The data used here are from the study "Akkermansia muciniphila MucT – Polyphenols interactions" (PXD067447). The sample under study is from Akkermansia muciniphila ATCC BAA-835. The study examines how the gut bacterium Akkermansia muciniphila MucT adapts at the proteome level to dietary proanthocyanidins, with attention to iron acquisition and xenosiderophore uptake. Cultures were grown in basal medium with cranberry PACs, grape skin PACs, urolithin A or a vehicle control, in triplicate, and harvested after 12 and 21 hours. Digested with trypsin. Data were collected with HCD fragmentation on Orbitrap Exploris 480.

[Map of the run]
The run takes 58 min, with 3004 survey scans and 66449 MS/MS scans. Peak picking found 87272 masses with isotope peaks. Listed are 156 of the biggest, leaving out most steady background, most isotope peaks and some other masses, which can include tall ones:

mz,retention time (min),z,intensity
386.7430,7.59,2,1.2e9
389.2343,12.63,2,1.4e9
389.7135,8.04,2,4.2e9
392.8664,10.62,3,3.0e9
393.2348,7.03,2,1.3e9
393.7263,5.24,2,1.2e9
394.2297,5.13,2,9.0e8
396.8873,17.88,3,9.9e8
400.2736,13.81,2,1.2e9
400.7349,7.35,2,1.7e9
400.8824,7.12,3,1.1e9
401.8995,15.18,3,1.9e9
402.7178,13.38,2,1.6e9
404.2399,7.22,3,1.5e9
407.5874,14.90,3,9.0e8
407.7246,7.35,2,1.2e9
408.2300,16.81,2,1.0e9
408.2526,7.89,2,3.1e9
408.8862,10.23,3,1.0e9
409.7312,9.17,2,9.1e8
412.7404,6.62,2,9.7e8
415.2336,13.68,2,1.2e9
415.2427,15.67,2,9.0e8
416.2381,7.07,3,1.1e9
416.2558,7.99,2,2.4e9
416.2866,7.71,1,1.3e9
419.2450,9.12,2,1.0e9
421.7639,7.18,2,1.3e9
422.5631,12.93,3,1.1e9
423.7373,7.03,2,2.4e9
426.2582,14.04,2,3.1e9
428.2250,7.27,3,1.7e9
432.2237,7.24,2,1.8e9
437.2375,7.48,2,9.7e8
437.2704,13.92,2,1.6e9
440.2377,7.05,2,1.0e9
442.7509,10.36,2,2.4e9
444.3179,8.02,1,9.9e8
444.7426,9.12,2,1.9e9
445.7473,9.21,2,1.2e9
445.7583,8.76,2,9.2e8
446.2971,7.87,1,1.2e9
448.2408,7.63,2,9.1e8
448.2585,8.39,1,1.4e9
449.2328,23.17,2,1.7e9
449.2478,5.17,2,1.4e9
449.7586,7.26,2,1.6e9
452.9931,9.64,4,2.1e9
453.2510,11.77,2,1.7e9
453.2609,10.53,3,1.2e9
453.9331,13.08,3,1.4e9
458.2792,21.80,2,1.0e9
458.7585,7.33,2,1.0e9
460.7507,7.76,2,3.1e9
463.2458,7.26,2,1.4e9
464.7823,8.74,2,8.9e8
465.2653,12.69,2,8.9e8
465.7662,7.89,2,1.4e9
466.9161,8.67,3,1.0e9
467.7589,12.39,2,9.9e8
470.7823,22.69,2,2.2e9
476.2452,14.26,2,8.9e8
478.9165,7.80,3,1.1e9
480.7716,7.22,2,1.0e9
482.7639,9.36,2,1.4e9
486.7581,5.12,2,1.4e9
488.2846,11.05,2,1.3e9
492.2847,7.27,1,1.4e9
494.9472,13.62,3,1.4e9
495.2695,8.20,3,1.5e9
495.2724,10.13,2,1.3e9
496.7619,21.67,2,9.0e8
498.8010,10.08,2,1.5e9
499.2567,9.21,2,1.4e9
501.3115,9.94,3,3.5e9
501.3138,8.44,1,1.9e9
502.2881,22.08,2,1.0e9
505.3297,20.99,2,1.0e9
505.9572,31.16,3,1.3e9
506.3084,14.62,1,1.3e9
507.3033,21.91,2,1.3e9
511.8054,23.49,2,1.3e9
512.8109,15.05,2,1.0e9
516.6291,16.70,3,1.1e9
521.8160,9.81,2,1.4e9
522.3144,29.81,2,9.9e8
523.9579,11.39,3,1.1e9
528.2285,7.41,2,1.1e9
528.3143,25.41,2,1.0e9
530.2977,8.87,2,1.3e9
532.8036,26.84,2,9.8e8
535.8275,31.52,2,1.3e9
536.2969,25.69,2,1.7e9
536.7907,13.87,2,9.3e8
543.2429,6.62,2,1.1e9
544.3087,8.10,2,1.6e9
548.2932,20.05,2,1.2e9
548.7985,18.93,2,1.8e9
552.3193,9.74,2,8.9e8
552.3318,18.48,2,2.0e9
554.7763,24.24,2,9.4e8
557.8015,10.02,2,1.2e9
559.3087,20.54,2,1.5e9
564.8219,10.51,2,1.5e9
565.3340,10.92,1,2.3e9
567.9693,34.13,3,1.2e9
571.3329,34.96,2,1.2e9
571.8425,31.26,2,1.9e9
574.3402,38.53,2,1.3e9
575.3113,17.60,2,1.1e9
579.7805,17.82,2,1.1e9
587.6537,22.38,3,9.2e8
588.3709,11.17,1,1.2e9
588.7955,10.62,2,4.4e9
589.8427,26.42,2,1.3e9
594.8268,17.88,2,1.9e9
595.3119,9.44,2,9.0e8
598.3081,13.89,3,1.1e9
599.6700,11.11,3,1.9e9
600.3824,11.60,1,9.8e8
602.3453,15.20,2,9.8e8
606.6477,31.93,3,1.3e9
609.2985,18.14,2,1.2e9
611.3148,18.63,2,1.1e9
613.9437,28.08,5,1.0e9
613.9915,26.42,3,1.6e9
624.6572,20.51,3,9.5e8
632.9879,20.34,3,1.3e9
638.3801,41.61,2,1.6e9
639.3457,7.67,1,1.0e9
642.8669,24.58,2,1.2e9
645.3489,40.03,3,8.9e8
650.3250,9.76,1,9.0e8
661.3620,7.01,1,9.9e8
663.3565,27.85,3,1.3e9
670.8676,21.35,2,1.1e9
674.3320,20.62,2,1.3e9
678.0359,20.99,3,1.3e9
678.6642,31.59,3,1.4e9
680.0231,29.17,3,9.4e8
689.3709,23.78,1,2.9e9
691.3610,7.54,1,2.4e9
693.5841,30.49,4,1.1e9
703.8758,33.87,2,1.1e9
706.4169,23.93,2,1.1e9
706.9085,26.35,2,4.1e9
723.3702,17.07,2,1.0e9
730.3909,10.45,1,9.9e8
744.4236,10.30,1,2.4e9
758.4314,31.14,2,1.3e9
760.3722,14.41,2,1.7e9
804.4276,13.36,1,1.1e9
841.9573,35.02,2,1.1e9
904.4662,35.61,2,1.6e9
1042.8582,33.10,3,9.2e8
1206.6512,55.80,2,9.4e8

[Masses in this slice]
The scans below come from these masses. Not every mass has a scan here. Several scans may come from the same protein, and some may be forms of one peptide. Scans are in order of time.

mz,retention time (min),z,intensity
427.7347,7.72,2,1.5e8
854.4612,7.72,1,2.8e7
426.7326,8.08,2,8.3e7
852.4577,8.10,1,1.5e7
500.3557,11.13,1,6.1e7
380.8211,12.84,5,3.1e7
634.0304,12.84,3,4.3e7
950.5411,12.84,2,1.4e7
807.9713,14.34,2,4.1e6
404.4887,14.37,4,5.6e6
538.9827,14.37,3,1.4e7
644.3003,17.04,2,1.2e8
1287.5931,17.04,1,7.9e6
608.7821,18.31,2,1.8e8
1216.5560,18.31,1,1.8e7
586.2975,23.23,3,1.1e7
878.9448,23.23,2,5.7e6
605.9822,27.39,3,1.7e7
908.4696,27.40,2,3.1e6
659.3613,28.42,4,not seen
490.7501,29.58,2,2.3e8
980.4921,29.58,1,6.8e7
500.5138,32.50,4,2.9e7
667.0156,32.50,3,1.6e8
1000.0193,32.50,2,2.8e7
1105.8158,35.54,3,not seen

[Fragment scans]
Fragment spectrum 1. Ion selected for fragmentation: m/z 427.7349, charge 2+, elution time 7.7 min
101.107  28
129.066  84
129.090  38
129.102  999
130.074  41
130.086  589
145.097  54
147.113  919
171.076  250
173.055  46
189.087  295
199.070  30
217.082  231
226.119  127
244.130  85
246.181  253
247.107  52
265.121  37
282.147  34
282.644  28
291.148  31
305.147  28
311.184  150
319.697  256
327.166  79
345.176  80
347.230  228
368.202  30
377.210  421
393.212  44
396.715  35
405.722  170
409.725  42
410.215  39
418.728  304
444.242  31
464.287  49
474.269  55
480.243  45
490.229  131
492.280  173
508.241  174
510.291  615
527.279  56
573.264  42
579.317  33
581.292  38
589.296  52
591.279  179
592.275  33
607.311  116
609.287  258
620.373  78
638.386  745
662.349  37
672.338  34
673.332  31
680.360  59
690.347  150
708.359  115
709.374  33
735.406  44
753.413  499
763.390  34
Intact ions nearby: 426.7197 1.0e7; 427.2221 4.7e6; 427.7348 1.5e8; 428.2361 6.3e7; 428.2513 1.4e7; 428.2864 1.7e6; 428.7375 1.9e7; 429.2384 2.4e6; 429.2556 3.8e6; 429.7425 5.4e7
Peptide matches:
* TDKYTVK | 99%
Marked peaks:
ion	m/z
y_1 +K	147.113
y_2 +V	246.181
y_3 +T	347.230
y_4 +Y	510.291
y_5 +K	638.386
y_5++	319.697
y_6 +D	753.413
y_6++	377.210
b_2 +TD	217.082
b_3 +K	345.176
b_4 +Y	508.241
b_5 +T	609.287
b_5++	305.147
b_6 +V	708.359
y_1-H2O	129.102
y_1-NH3	130.086
y_4-H2O	492.280
y_5-H2O	620.373
y_5-NH3++	311.184
y_6-H2O	735.406
y_6-H2O++	368.202
b_2-H2O	199.070
b_3-H2O	327.166
b_4-H2O	490.229
b_5-H2O	591.279
b_6-H2O	690.347
a_2	189.087
a_4	480.243
a_5	581.292
a_6	680.360
parent-H2O++	418.728
int DK	244.130
int KYT	393.212
immonium K	101.107

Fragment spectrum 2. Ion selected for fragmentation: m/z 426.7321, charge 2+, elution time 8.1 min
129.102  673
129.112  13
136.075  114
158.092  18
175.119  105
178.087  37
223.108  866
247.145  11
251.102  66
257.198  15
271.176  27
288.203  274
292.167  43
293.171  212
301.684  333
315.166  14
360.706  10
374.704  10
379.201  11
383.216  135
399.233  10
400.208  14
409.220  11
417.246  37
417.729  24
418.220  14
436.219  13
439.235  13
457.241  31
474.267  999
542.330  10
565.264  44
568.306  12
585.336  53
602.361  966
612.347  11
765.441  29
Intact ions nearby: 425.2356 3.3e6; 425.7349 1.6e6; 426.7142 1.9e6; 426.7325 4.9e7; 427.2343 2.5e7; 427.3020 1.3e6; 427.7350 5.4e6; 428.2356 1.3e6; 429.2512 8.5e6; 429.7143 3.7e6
Peptide matches:
* SYKGEIR | 99%
Marked peaks:
ion	m/z
y_1 +R	175.119
y_2 +I	288.203
y_3 +E	417.246
y_4 +G	474.267
y_5 +K	602.361
y_5++	301.684
y_6++ +Y	383.216
b_2 +SY	251.102
b_3 +K	379.201
b_4 +G	436.219
b_5 +E	565.264
y_1-NH3	158.092
y_2-NH3	271.176
y_3-H2O	399.233
y_4-NH3	457.241
y_5-NH3	585.336
y_5-NH3++	293.171
y_6-NH3++	374.704
a_2	223.108
parent-H2O++	417.729
parent-NH3++	418.220
int YK	292.167
int KGE	315.166
immonium R	129.112
immonium Y	136.075

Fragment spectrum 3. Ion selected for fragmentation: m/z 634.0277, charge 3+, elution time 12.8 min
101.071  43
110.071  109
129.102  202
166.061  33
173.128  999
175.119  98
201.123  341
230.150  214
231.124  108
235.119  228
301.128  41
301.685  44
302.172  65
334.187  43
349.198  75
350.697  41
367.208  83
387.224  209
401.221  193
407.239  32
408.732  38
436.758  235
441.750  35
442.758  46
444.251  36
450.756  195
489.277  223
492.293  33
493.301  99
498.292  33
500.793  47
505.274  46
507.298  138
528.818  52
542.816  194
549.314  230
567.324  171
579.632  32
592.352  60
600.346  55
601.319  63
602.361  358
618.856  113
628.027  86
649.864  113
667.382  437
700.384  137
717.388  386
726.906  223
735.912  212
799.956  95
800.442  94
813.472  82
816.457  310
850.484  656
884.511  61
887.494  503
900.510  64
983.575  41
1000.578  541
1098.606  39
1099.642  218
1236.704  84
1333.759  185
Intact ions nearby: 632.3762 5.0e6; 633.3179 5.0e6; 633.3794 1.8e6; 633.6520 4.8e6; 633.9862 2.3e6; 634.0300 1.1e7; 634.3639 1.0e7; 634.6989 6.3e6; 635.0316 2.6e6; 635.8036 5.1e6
Peptide matches:
* TVTKHPHVLAVDLGKER | 90%
Marked peaks:
ion	m/z
y_1 +R	175.119
y_4 +GKE	489.277
y_5 +L	602.361
y_5++	301.685
y_6 +D	717.388
y_7 +V	816.457
y_7++	408.732
y_8 +A	887.494
y_8++	444.251
y_9 +L	1000.578
y_9++	500.793
y_10 +V	1099.642
y_11 +H	1236.704
y_11++	618.856
y_12 +P	1333.759
y_12++	667.382
y_13++ +H	735.912
y_14++ +K	799.956
y_15++ +T	850.484
y_16+++ +V	600.346
b_2 +TV	201.123
b_3 +T	302.172
b_5 +KH	567.324
b_7++ +PH	401.221
b_8 +V	900.510
b_8++	450.756
b_9++ +L	507.298
b_10++ +A	542.816
b_11++ +V	592.352
b_12++ +D	649.864
y_13-H2O++	726.906
b_5-H2O	549.314
b_8-H2O++	441.750
b_9-H2O++	498.292
a_2	173.128
parent-H2O+++	628.027
int TK	230.150
int HP	235.119
int PHV	334.187
int TKH-H2O	349.198
int TKH	367.208
immonium H	110.071

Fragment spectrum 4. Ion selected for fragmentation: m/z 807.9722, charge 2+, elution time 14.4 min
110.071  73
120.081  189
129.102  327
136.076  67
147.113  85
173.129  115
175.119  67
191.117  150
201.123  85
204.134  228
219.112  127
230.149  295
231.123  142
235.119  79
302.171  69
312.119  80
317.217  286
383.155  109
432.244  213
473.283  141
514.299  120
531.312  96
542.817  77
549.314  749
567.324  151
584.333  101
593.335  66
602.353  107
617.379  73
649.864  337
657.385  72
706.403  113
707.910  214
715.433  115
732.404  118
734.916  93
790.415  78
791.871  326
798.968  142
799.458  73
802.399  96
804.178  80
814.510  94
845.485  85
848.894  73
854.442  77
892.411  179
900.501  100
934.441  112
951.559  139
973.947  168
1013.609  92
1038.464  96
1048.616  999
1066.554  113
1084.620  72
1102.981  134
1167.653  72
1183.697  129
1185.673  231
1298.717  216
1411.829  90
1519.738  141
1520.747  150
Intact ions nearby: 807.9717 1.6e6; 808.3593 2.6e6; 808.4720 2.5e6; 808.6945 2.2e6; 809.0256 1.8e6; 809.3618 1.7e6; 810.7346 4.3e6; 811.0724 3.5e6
Against scan 3, this peptide measures about 285.13 Da lighter. Shared peaks include that scan's b_2, b_3, b_5, b_8, b_10++ and b_12++. Moved by the same mass: that scan's y_7 to 531.312 (y_5 here), y_8 to 602.353 (y_6 here), y_9 to 715.433 (y_7 here), y_10 to 814.510 (y_8 here), y_11 to 951.559 (y_9 here).
Peptide matches:
* TVTKHPHVLAVDLGK | 99%
Marked peaks:
ion	m/z
y_1 +K	147.113
y_2 +G	204.134
y_3 +L	317.217
y_4 +D	432.244
y_5 +V	531.312
y_6 +A	602.353
y_7 +L	715.433
y_8 +V	814.510
y_9 +H	951.559
y_10 +P	1048.616
y_11 +H	1185.673
y_11++	593.335
y_12++ +K	657.385
y_13++ +T	707.910
b_2 +TV	201.123
b_3 +T	302.171
b_5 +KH	567.324
b_8 +PHV	900.501
b_10 +LA	1084.620
b_10++	542.817
b_11 +V	1183.697
b_12 +D	1298.717
b_12++	649.864
b_13++ +L	706.403
b_14++ +G	734.916
y_1-H2O	129.102
y_6-H2O	584.333
y_11-H2O	1167.653
b_5-H2O	549.314
a_2	173.129
parent-H2O++	798.968
parent-NH3++	799.458
int TK	230.149
int HP	235.119
int PHVLAV	617.379
immonium H	110.071

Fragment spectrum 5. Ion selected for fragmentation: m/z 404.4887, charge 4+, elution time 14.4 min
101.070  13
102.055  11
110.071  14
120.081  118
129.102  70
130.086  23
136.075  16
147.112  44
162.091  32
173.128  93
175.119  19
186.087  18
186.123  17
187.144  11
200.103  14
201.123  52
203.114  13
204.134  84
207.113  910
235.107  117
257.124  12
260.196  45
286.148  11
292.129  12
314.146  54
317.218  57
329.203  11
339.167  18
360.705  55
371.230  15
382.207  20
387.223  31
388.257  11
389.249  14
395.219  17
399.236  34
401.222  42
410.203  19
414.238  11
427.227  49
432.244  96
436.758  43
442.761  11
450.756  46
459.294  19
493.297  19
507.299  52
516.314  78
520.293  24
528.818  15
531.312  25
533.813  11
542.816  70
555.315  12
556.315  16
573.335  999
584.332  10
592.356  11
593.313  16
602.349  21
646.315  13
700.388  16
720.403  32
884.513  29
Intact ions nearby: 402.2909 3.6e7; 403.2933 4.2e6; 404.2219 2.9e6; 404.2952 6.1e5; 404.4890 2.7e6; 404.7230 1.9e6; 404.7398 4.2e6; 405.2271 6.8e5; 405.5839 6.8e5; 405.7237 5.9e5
The same neutral mass as scan 4, in a different charge state and at about the same time. The peaks in common include that scan's b_2, b_10++, y_1, y_2, y_3, y_4, y_5 and y_6.
Peptide matches:
* TVTKHPHVLAVDLGK | 99%
Marked peaks:
ion	m/z
y_1 +K	147.112
y_2 +G	204.134
y_3 +L	317.218
y_4 +D	432.244
y_5 +V	531.312
y_6 +A	602.349
b_2 +TV	201.123
b_7++	401.222
b_8++ +V	450.756
b_9++ +L	507.299
b_10++ +A	542.816
b_11++ +V	592.356
y_1-H2O	129.102
y_1-NH3	130.086
y_2-H2O	186.123
y_4-H2O	414.238
b_10-H2O++	533.813
a_2	173.128
immonium H	110.071
Apparently also in the isolation window: SFGGAQLK (2+), giving b_2 235.107, y_2 260.196, b_3 292.129, y_3 388.257, y_4 459.294, y_5 516.314, y_6 573.335, y_7 720.403

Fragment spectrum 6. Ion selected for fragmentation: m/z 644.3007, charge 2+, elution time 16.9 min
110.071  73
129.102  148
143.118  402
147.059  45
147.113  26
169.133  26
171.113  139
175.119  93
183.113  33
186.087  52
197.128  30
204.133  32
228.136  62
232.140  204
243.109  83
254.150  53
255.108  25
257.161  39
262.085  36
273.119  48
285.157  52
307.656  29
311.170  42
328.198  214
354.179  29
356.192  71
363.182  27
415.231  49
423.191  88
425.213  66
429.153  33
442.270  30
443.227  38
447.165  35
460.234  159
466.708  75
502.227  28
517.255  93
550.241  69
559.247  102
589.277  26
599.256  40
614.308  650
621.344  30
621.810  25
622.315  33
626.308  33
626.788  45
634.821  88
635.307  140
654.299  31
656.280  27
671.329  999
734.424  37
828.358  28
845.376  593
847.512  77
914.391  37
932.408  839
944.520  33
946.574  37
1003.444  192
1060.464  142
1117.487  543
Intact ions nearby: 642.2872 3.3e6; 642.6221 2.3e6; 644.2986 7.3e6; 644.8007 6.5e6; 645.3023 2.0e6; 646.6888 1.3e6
Peptide matches:
* GLGGASC[Propionamide]GPGPMGR | 90%
Marked peaks:
ion	m/z
y_1 +R	175.119
y_2 +G	232.140
y_3 +M	363.182
y_4 +P	460.234
y_5 +G	517.255
y_6 +P	614.308
y_7 +G	671.329
y_8 +C[Propionamide]	845.376
y_8++	423.191
y_9 +S	932.408
y_9++	466.708
y_10 +A	1003.444
y_10++	502.227
y_11 +G	1060.464
y_12 +G	1117.487
y_12++	559.247
b_2 +GL	171.113
b_3 +G	228.136
b_4 +G	285.157
b_5 +A	356.192
b_6 +S	443.227
y_7-NH3	654.299
y_9-H2O	914.391
y_12-H2O++	550.241
b_6-H2O	425.213
b_7-H2O	599.256
b_8-H2O	656.280
a_2	143.118
a_4	257.161
a_5	328.198
a_6	415.231
int GGA	186.087
int SC[Propionamide]	262.085
int GGAS	273.119

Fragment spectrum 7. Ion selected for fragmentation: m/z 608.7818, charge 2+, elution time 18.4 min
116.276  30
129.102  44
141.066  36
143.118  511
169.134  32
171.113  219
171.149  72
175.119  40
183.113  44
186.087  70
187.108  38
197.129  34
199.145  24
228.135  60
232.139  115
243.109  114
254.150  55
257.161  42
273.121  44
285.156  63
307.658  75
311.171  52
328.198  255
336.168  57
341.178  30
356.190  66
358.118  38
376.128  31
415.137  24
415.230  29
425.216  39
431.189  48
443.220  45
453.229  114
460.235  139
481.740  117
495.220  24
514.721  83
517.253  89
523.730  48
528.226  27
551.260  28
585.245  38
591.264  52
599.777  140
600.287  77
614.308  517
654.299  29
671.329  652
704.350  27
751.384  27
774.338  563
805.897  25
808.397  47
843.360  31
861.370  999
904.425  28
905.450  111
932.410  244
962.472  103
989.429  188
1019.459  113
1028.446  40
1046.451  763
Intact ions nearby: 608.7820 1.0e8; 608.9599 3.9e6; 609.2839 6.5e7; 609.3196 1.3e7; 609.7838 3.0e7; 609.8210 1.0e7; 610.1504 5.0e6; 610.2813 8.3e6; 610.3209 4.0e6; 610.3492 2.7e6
Against scan 6, the neutral mass is about 71.04 Da lighter. Recurring here: scan 6's b_5, b_6, y_1, y_2, y_4, y_5, y_6 and y_7. Moved by the same mass, divided by the ion's charge: scan 6's y_8 to 774.338, y_9 to 861.370, y_9++ to 431.189, y_10 to 932.410, y_11 to 989.429.
Peptide matches:
* GLGGASCGPGPMGR | 99%
Marked peaks:
ion	m/z
y_1 +R	175.119
y_2 +G	232.139
y_4 +PM	460.235
y_5 +G	517.253
y_6 +P	614.308
y_7 +G	671.329
y_7++	336.168
y_8 +C	774.338
y_9 +S	861.370
y_9++	431.189
y_10 +A	932.410
y_11 +G	989.429
y_11++	495.220
y_12 +G	1046.451
y_12++	523.730
b_2 +GL	171.113
b_3 +G	228.135
b_4 +G	285.156
b_5 +A	356.190
b_6 +S	443.220
y_7-NH3	654.299
y_9-H2O	843.360
y_12-H2O	1028.446
y_12-H2O++	514.721
b_6-H2O	425.216
b_7-H2O	528.226
b_8-H2O	585.245
a_2	143.118
a_4	257.161
a_5	328.198
a_6	415.230
parent-H2O++	599.777
int GGA	186.087
int GGAS	273.121
Apparently also in the isolation window: VVDAEIVDDDK (2+), giving b_2 199.145, y_5 591.264, y_6 704.350, y_8 904.425, y_9 1019.459

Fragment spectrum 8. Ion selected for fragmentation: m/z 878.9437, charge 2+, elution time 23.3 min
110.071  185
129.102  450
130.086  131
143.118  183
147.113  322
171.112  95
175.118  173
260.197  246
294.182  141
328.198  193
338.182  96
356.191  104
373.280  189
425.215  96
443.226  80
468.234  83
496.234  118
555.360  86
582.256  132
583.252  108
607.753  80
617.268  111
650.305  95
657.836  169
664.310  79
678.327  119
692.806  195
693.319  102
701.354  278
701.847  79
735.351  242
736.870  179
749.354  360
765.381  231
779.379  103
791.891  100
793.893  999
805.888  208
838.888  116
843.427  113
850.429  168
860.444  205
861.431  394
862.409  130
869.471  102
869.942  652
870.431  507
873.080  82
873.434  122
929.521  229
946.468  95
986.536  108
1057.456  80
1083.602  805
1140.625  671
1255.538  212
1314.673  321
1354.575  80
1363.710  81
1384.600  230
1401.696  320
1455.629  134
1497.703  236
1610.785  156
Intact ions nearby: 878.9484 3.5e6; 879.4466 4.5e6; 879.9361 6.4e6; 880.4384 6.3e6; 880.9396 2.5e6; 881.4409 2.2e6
Compared with scan 6, this peptide measures about 469.29 Da heavier. The peaks in common include that scan's b_2, b_5 and b_6. Shifted by that mass: that scan's y_4 to 929.521 (y_8 here), y_5 to 986.536 (y_9 here), y_6 to 1083.602 (y_10 here), y_7 to 1140.625 (y_11 here), y_8 to 1314.673 (y_12 here).
Peptide matches:
* GLGGASC[Propionamide]GPGPMGRDIIK | 90%
Marked peaks:
ion	m/z
y_1 +K	147.113
y_2 +I	260.197
y_3 +I	373.280
y_8	929.521
y_9 +G	986.536
y_10 +P	1083.602
y_11 +G	1140.625
y_12 +C[Propionamide]	1314.673
y_12++	657.836
y_13 +S	1401.696
y_13++	701.354
y_14++ +A	736.870
y_15++ +G	765.381
y_16++ +G	793.893
y_17++ +L	850.429
b_2 +GL	171.112
b_5 +GGA	356.191
b_6 +S	443.226
b_7 +C[Propionamide]	617.268
b_15	1384.600
b_15++	692.806
b_16 +I	1497.703
b_16++	749.354
b_17 +I	1610.785
b_17++	805.888
y_1-H2O	129.102
y_1-NH3	130.086
b_5-H2O	338.182
b_6-H2O	425.215
a_2	143.118
a_5	328.198
parent-H2O++	869.942
parent-NH3++	870.431

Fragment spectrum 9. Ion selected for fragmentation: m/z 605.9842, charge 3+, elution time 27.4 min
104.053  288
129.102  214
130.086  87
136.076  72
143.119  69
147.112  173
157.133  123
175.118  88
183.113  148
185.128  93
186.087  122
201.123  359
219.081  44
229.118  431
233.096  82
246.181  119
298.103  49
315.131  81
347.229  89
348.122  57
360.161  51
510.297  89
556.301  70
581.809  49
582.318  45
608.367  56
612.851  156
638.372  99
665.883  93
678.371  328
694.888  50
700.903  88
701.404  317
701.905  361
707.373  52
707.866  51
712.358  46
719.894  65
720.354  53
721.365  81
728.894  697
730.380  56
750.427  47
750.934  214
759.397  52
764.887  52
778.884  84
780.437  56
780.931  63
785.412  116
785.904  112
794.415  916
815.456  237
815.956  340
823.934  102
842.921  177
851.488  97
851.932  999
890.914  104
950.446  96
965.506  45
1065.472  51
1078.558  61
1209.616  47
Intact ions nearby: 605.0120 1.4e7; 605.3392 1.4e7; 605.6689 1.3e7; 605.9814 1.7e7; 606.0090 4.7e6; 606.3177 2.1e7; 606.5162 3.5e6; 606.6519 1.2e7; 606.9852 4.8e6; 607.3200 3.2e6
Relative to scan 1, this peptide measures about 961.48 Da heavier. The peaks in common include scan 1's y_1, y_2, y_3 and y_4.
Peptide matches:
* LDMTMLTRTDKYTVK | 99%
Marked peaks:
ion	m/z
y_1 +K	147.112
y_2 +V	246.181
y_3 +T	347.229
y_4 +Y	510.297
y_10++	612.851
y_11++ +M	678.371
y_12++ +T	728.894
y_13++ +M	794.415
y_14++ +D	851.932
b_2 +LD	229.118
b_3 +M	360.161
y_1-H2O	129.102
y_1-NH3	130.086
y_12-H2O++	719.894
y_13-H2O++	785.412
y_13-NH3++	785.904
y_14-H2O++	842.921
a_2	201.123
int MT	233.096
int DMT	348.122
immonium M	104.053
immonium Y	136.076

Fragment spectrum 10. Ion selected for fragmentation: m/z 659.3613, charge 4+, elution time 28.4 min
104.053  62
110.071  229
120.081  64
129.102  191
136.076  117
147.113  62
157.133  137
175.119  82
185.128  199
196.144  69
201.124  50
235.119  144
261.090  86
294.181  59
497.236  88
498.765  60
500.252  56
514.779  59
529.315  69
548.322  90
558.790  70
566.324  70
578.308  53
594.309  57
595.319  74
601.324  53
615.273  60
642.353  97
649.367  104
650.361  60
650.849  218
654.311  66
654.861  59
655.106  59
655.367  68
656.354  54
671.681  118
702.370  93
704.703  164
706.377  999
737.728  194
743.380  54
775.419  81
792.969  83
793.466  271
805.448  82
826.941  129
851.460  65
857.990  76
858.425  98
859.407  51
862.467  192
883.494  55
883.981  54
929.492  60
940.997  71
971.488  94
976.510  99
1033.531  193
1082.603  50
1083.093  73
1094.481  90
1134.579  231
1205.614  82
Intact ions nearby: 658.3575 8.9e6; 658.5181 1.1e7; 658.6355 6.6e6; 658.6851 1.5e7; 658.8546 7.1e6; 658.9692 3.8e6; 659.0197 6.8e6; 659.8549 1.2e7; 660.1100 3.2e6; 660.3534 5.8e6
Peptide matches:
* HPHVLAVDLGKEREFSGITYLPR | 90%
Marked peaks:
ion	m/z
y_1 +R	175.119
y_4 +YLP	548.322
y_5 +T	649.367
y_14++	826.941
y_16++ +DL	940.997
b_2 +HP	235.119
b_6	655.367
b_5-H2O	566.324
b_8-H2O	851.460
parent-H2O++++	654.861
parent-NH3++++	655.106
immonium H	110.071
immonium F	120.081
immonium Y	136.076
Apparently also in the isolation window: IATGNGVPSDIFK (2+), giving y_1 147.113, b_2 185.128, y_2 294.181, y_6 706.377, y_7 805.448, y_8 862.467, y_9 976.510, y_10 1033.531, y_11 1134.579, y_12 1205.614

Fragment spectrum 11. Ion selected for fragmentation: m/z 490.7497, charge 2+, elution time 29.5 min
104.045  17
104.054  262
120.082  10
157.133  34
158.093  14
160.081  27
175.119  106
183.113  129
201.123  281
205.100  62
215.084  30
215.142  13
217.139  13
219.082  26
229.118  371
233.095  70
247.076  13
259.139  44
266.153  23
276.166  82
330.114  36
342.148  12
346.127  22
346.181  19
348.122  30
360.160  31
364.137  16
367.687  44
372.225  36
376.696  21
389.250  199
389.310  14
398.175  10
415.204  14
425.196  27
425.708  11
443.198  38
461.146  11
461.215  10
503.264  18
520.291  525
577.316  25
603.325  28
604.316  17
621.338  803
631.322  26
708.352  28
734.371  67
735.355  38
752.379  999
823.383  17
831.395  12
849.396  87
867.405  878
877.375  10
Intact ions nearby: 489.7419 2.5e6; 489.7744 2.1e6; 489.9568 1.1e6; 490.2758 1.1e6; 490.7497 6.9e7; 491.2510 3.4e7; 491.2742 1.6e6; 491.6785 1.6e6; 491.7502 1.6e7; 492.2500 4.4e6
Compared with scan 9, this peptide measures about 835.45 Da lighter. The peaks in common include scan 9's b_2 and b_3. Shifted by that mass, divided by the ion's charge: scan 9's y_13++ to 376.696 (y_6++ here).
Peptide matches:
* LDMTMLTR | 99%
Marked peaks:
ion	m/z
y_1 +R	175.119
y_2 +T	276.166
y_3 +L	389.250
y_4 +M	520.291
y_5 +T	621.338
y_6 +M	752.379
y_6++	376.696
y_7 +D	867.405
b_2 +LD	229.118
b_3 +M	360.160
y_1-NH3	158.093
y_2-NH3	259.139
y_3-NH3	372.225
y_4-NH3	503.264
y_5-H2O	603.325
y_5-NH3	604.316
y_6-H2O	734.371
y_6-NH3	735.355
y_6-H2O++	367.687
y_7-H2O	849.396
b_3-H2O	342.148
b_4-H2O	443.198
a_2	201.123
int MT-CO	205.100
int MT-H2O	215.084
int DM-CO	219.082
int MT	233.095
int DM	247.076
int DMT-H2O	330.114
int MTM-H2O	346.127
int TML	346.181
int DMT	348.122
int MTM	364.137
immonium M	104.054

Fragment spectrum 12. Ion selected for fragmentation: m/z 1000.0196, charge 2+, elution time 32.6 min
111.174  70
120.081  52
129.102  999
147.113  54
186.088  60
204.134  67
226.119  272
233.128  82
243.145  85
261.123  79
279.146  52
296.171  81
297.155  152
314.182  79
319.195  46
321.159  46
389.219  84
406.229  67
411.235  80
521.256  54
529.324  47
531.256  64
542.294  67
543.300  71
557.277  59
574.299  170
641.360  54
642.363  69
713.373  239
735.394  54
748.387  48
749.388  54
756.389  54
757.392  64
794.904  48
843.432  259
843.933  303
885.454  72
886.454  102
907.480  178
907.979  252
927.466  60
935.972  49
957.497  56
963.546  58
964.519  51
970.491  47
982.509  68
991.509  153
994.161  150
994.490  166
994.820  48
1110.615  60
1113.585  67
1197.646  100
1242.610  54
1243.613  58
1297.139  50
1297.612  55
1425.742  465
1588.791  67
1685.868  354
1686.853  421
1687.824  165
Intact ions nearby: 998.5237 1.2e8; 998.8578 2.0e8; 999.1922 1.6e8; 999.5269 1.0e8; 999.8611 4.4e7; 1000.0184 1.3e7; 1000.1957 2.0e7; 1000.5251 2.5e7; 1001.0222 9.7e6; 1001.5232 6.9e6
Peptide matches:
* ANKPYPMSFFMRPITAK | 99%
Marked peaks:
ion	m/z
y_1 +K	147.113
y_3 +TA	319.195
y_8	963.546
y_9 +F	1110.615
y_10 +S	1197.646
y_12 +PM	1425.742
y_12++	713.373
y_13 +Y	1588.791
y_13++	794.904
y_14 +P	1685.868
y_14++	843.432
y_15++ +K	907.480
b_2 +AN	186.088
b_3 +K	314.182
b_4 +P	411.235
b_5 +Y	574.299
y_1-H2O	129.102
b_3-H2O	296.171
b_3-NH3	297.155
b_5-NH3	557.277
parent-NH3++	991.509
int KPY	389.219
immonium F	120.081
y_14++ M+1	843.933
y_15++ M+1	907.979
Apparently also in the isolation window: KGQEVVDKNIAAVDATLENLHQVDTTGK (3+), giving y_2 204.134, y_4 406.229, y_5 521.256, b_5 542.294, b_6 641.360, y_7 748.387, b_7 756.389

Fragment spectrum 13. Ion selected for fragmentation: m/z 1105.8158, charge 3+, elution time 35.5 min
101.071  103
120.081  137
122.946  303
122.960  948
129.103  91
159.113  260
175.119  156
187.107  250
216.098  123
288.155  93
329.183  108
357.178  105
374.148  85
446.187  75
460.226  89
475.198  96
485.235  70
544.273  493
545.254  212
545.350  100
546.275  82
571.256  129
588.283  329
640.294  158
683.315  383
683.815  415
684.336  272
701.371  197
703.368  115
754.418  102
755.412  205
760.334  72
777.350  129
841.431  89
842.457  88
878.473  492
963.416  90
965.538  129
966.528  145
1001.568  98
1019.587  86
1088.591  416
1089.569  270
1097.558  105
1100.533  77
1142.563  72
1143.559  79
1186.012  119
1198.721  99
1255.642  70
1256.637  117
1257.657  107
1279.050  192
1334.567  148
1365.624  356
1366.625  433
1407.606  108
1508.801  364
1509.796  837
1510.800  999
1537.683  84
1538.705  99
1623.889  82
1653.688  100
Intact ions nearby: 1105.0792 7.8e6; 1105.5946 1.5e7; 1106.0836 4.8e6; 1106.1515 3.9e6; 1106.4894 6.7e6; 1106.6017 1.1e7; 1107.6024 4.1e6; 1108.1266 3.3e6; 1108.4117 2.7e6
Peptide matches:
* SVTSQEQGEADAEFAIDGDPGTFWHSEYNK | 90%
Marked peaks:
ion	m/z
y_5	640.294
y_6 +H	777.350
y_11	1365.624
y_11++	683.315
y_13 +GD	1537.683
b_2 +SV	187.107
b_3 +T	288.155
y_1-H2O	129.103
b_4-H2O	357.178
b_5-H2O	485.235
a_2	159.113
immonium Q	101.071
immonium F	120.081
y_11++ M+1	683.815
y_11 M+1	1366.625
Apparently also in the isolation window: ITNMQIPGVITEASPIPGADGK (2+), giving b_3 329.183, y_6 544.273, b_5 588.283, y_12 1142.563, y_16 1508.801

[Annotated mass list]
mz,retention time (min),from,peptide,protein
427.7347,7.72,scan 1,TDKYTVK,beta-galactosidase (B2UQC2)
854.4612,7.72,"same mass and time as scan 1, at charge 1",TDKYTVK,beta-galactosidase (B2UQC2)
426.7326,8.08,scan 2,SYKGEIR,beta-galactosidase (B2UQC2)
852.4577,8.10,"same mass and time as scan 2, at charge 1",SYKGEIR,beta-galactosidase (B2UQC2)
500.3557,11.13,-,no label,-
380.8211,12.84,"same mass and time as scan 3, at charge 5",TVTKHPHVLAVDLGKER,beta-galactosidase (B2UQC2)
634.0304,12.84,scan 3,TVTKHPHVLAVDLGKER,beta-galactosidase (B2UQC2)
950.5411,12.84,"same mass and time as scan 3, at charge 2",TVTKHPHVLAVDLGKER,beta-galactosidase (B2UQC2)
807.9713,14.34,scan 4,TVTKHPHVLAVDLGK,beta-galactosidase (B2UQC2)
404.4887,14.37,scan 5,TVTKHPHVLAVDLGK,beta-galactosidase (B2UQC2)
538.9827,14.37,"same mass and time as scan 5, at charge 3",TVTKHPHVLAVDLGK,beta-galactosidase (B2UQC2)
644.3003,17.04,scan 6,GLGGASC[Propionamide]GPGPMGR,beta-galactosidase (B2UQC2)
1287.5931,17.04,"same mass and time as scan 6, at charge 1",GLGGASC[Propionamide]GPGPMGR,beta-galactosidase (B2UQC2)
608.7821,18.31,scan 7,GLGGASCGPGPMGR,beta-galactosidase (B2UQC2)
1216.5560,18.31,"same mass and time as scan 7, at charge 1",GLGGASCGPGPMGR,beta-galactosidase (B2UQC2)
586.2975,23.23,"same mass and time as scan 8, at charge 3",GLGGASC[Propionamide]GPGPMGRDIIK,beta-galactosidase (B2UQC2)
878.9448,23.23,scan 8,GLGGASC[Propionamide]GPGPMGRDIIK,beta-galactosidase (B2UQC2)
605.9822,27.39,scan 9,LDMTMLTRTDKYTVK,beta-galactosidase (B2UQC2)
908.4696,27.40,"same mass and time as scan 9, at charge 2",LDMTMLTRTDKYTVK,beta-galactosidase (B2UQC2)
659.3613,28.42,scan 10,HPHVLAVDLGKEREFSGITYLPR,beta-galactosidase (B2UQC2)
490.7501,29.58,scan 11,LDMTMLTR,beta-galactosidase (B2UQC2)
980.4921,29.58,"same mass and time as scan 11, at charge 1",LDMTMLTR,beta-galactosidase (B2UQC2)
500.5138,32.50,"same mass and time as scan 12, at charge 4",ANKPYPMSFFMRPITAK,beta-galactosidase (B2UQC2)
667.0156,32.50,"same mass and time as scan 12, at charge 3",ANKPYPMSFFMRPITAK,beta-galactosidase (B2UQC2)
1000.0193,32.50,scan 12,ANKPYPMSFFMRPITAK,beta-galactosidase (B2UQC2)
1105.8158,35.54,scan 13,SVTSQEQGEADAEFAIDGDPGTFWHSEYNK,beta-galactosidase (B2UQC2)

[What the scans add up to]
- Scans 1, 2, 3, 4, 5, 6, 7, 8, 9, 10, 11, 12 and 13: 11 peptides of beta-galactosidase (Amuc_0824, B2UQC2). These scans cover residues 1069-1110 and 1116-1187 of its 1264 residues.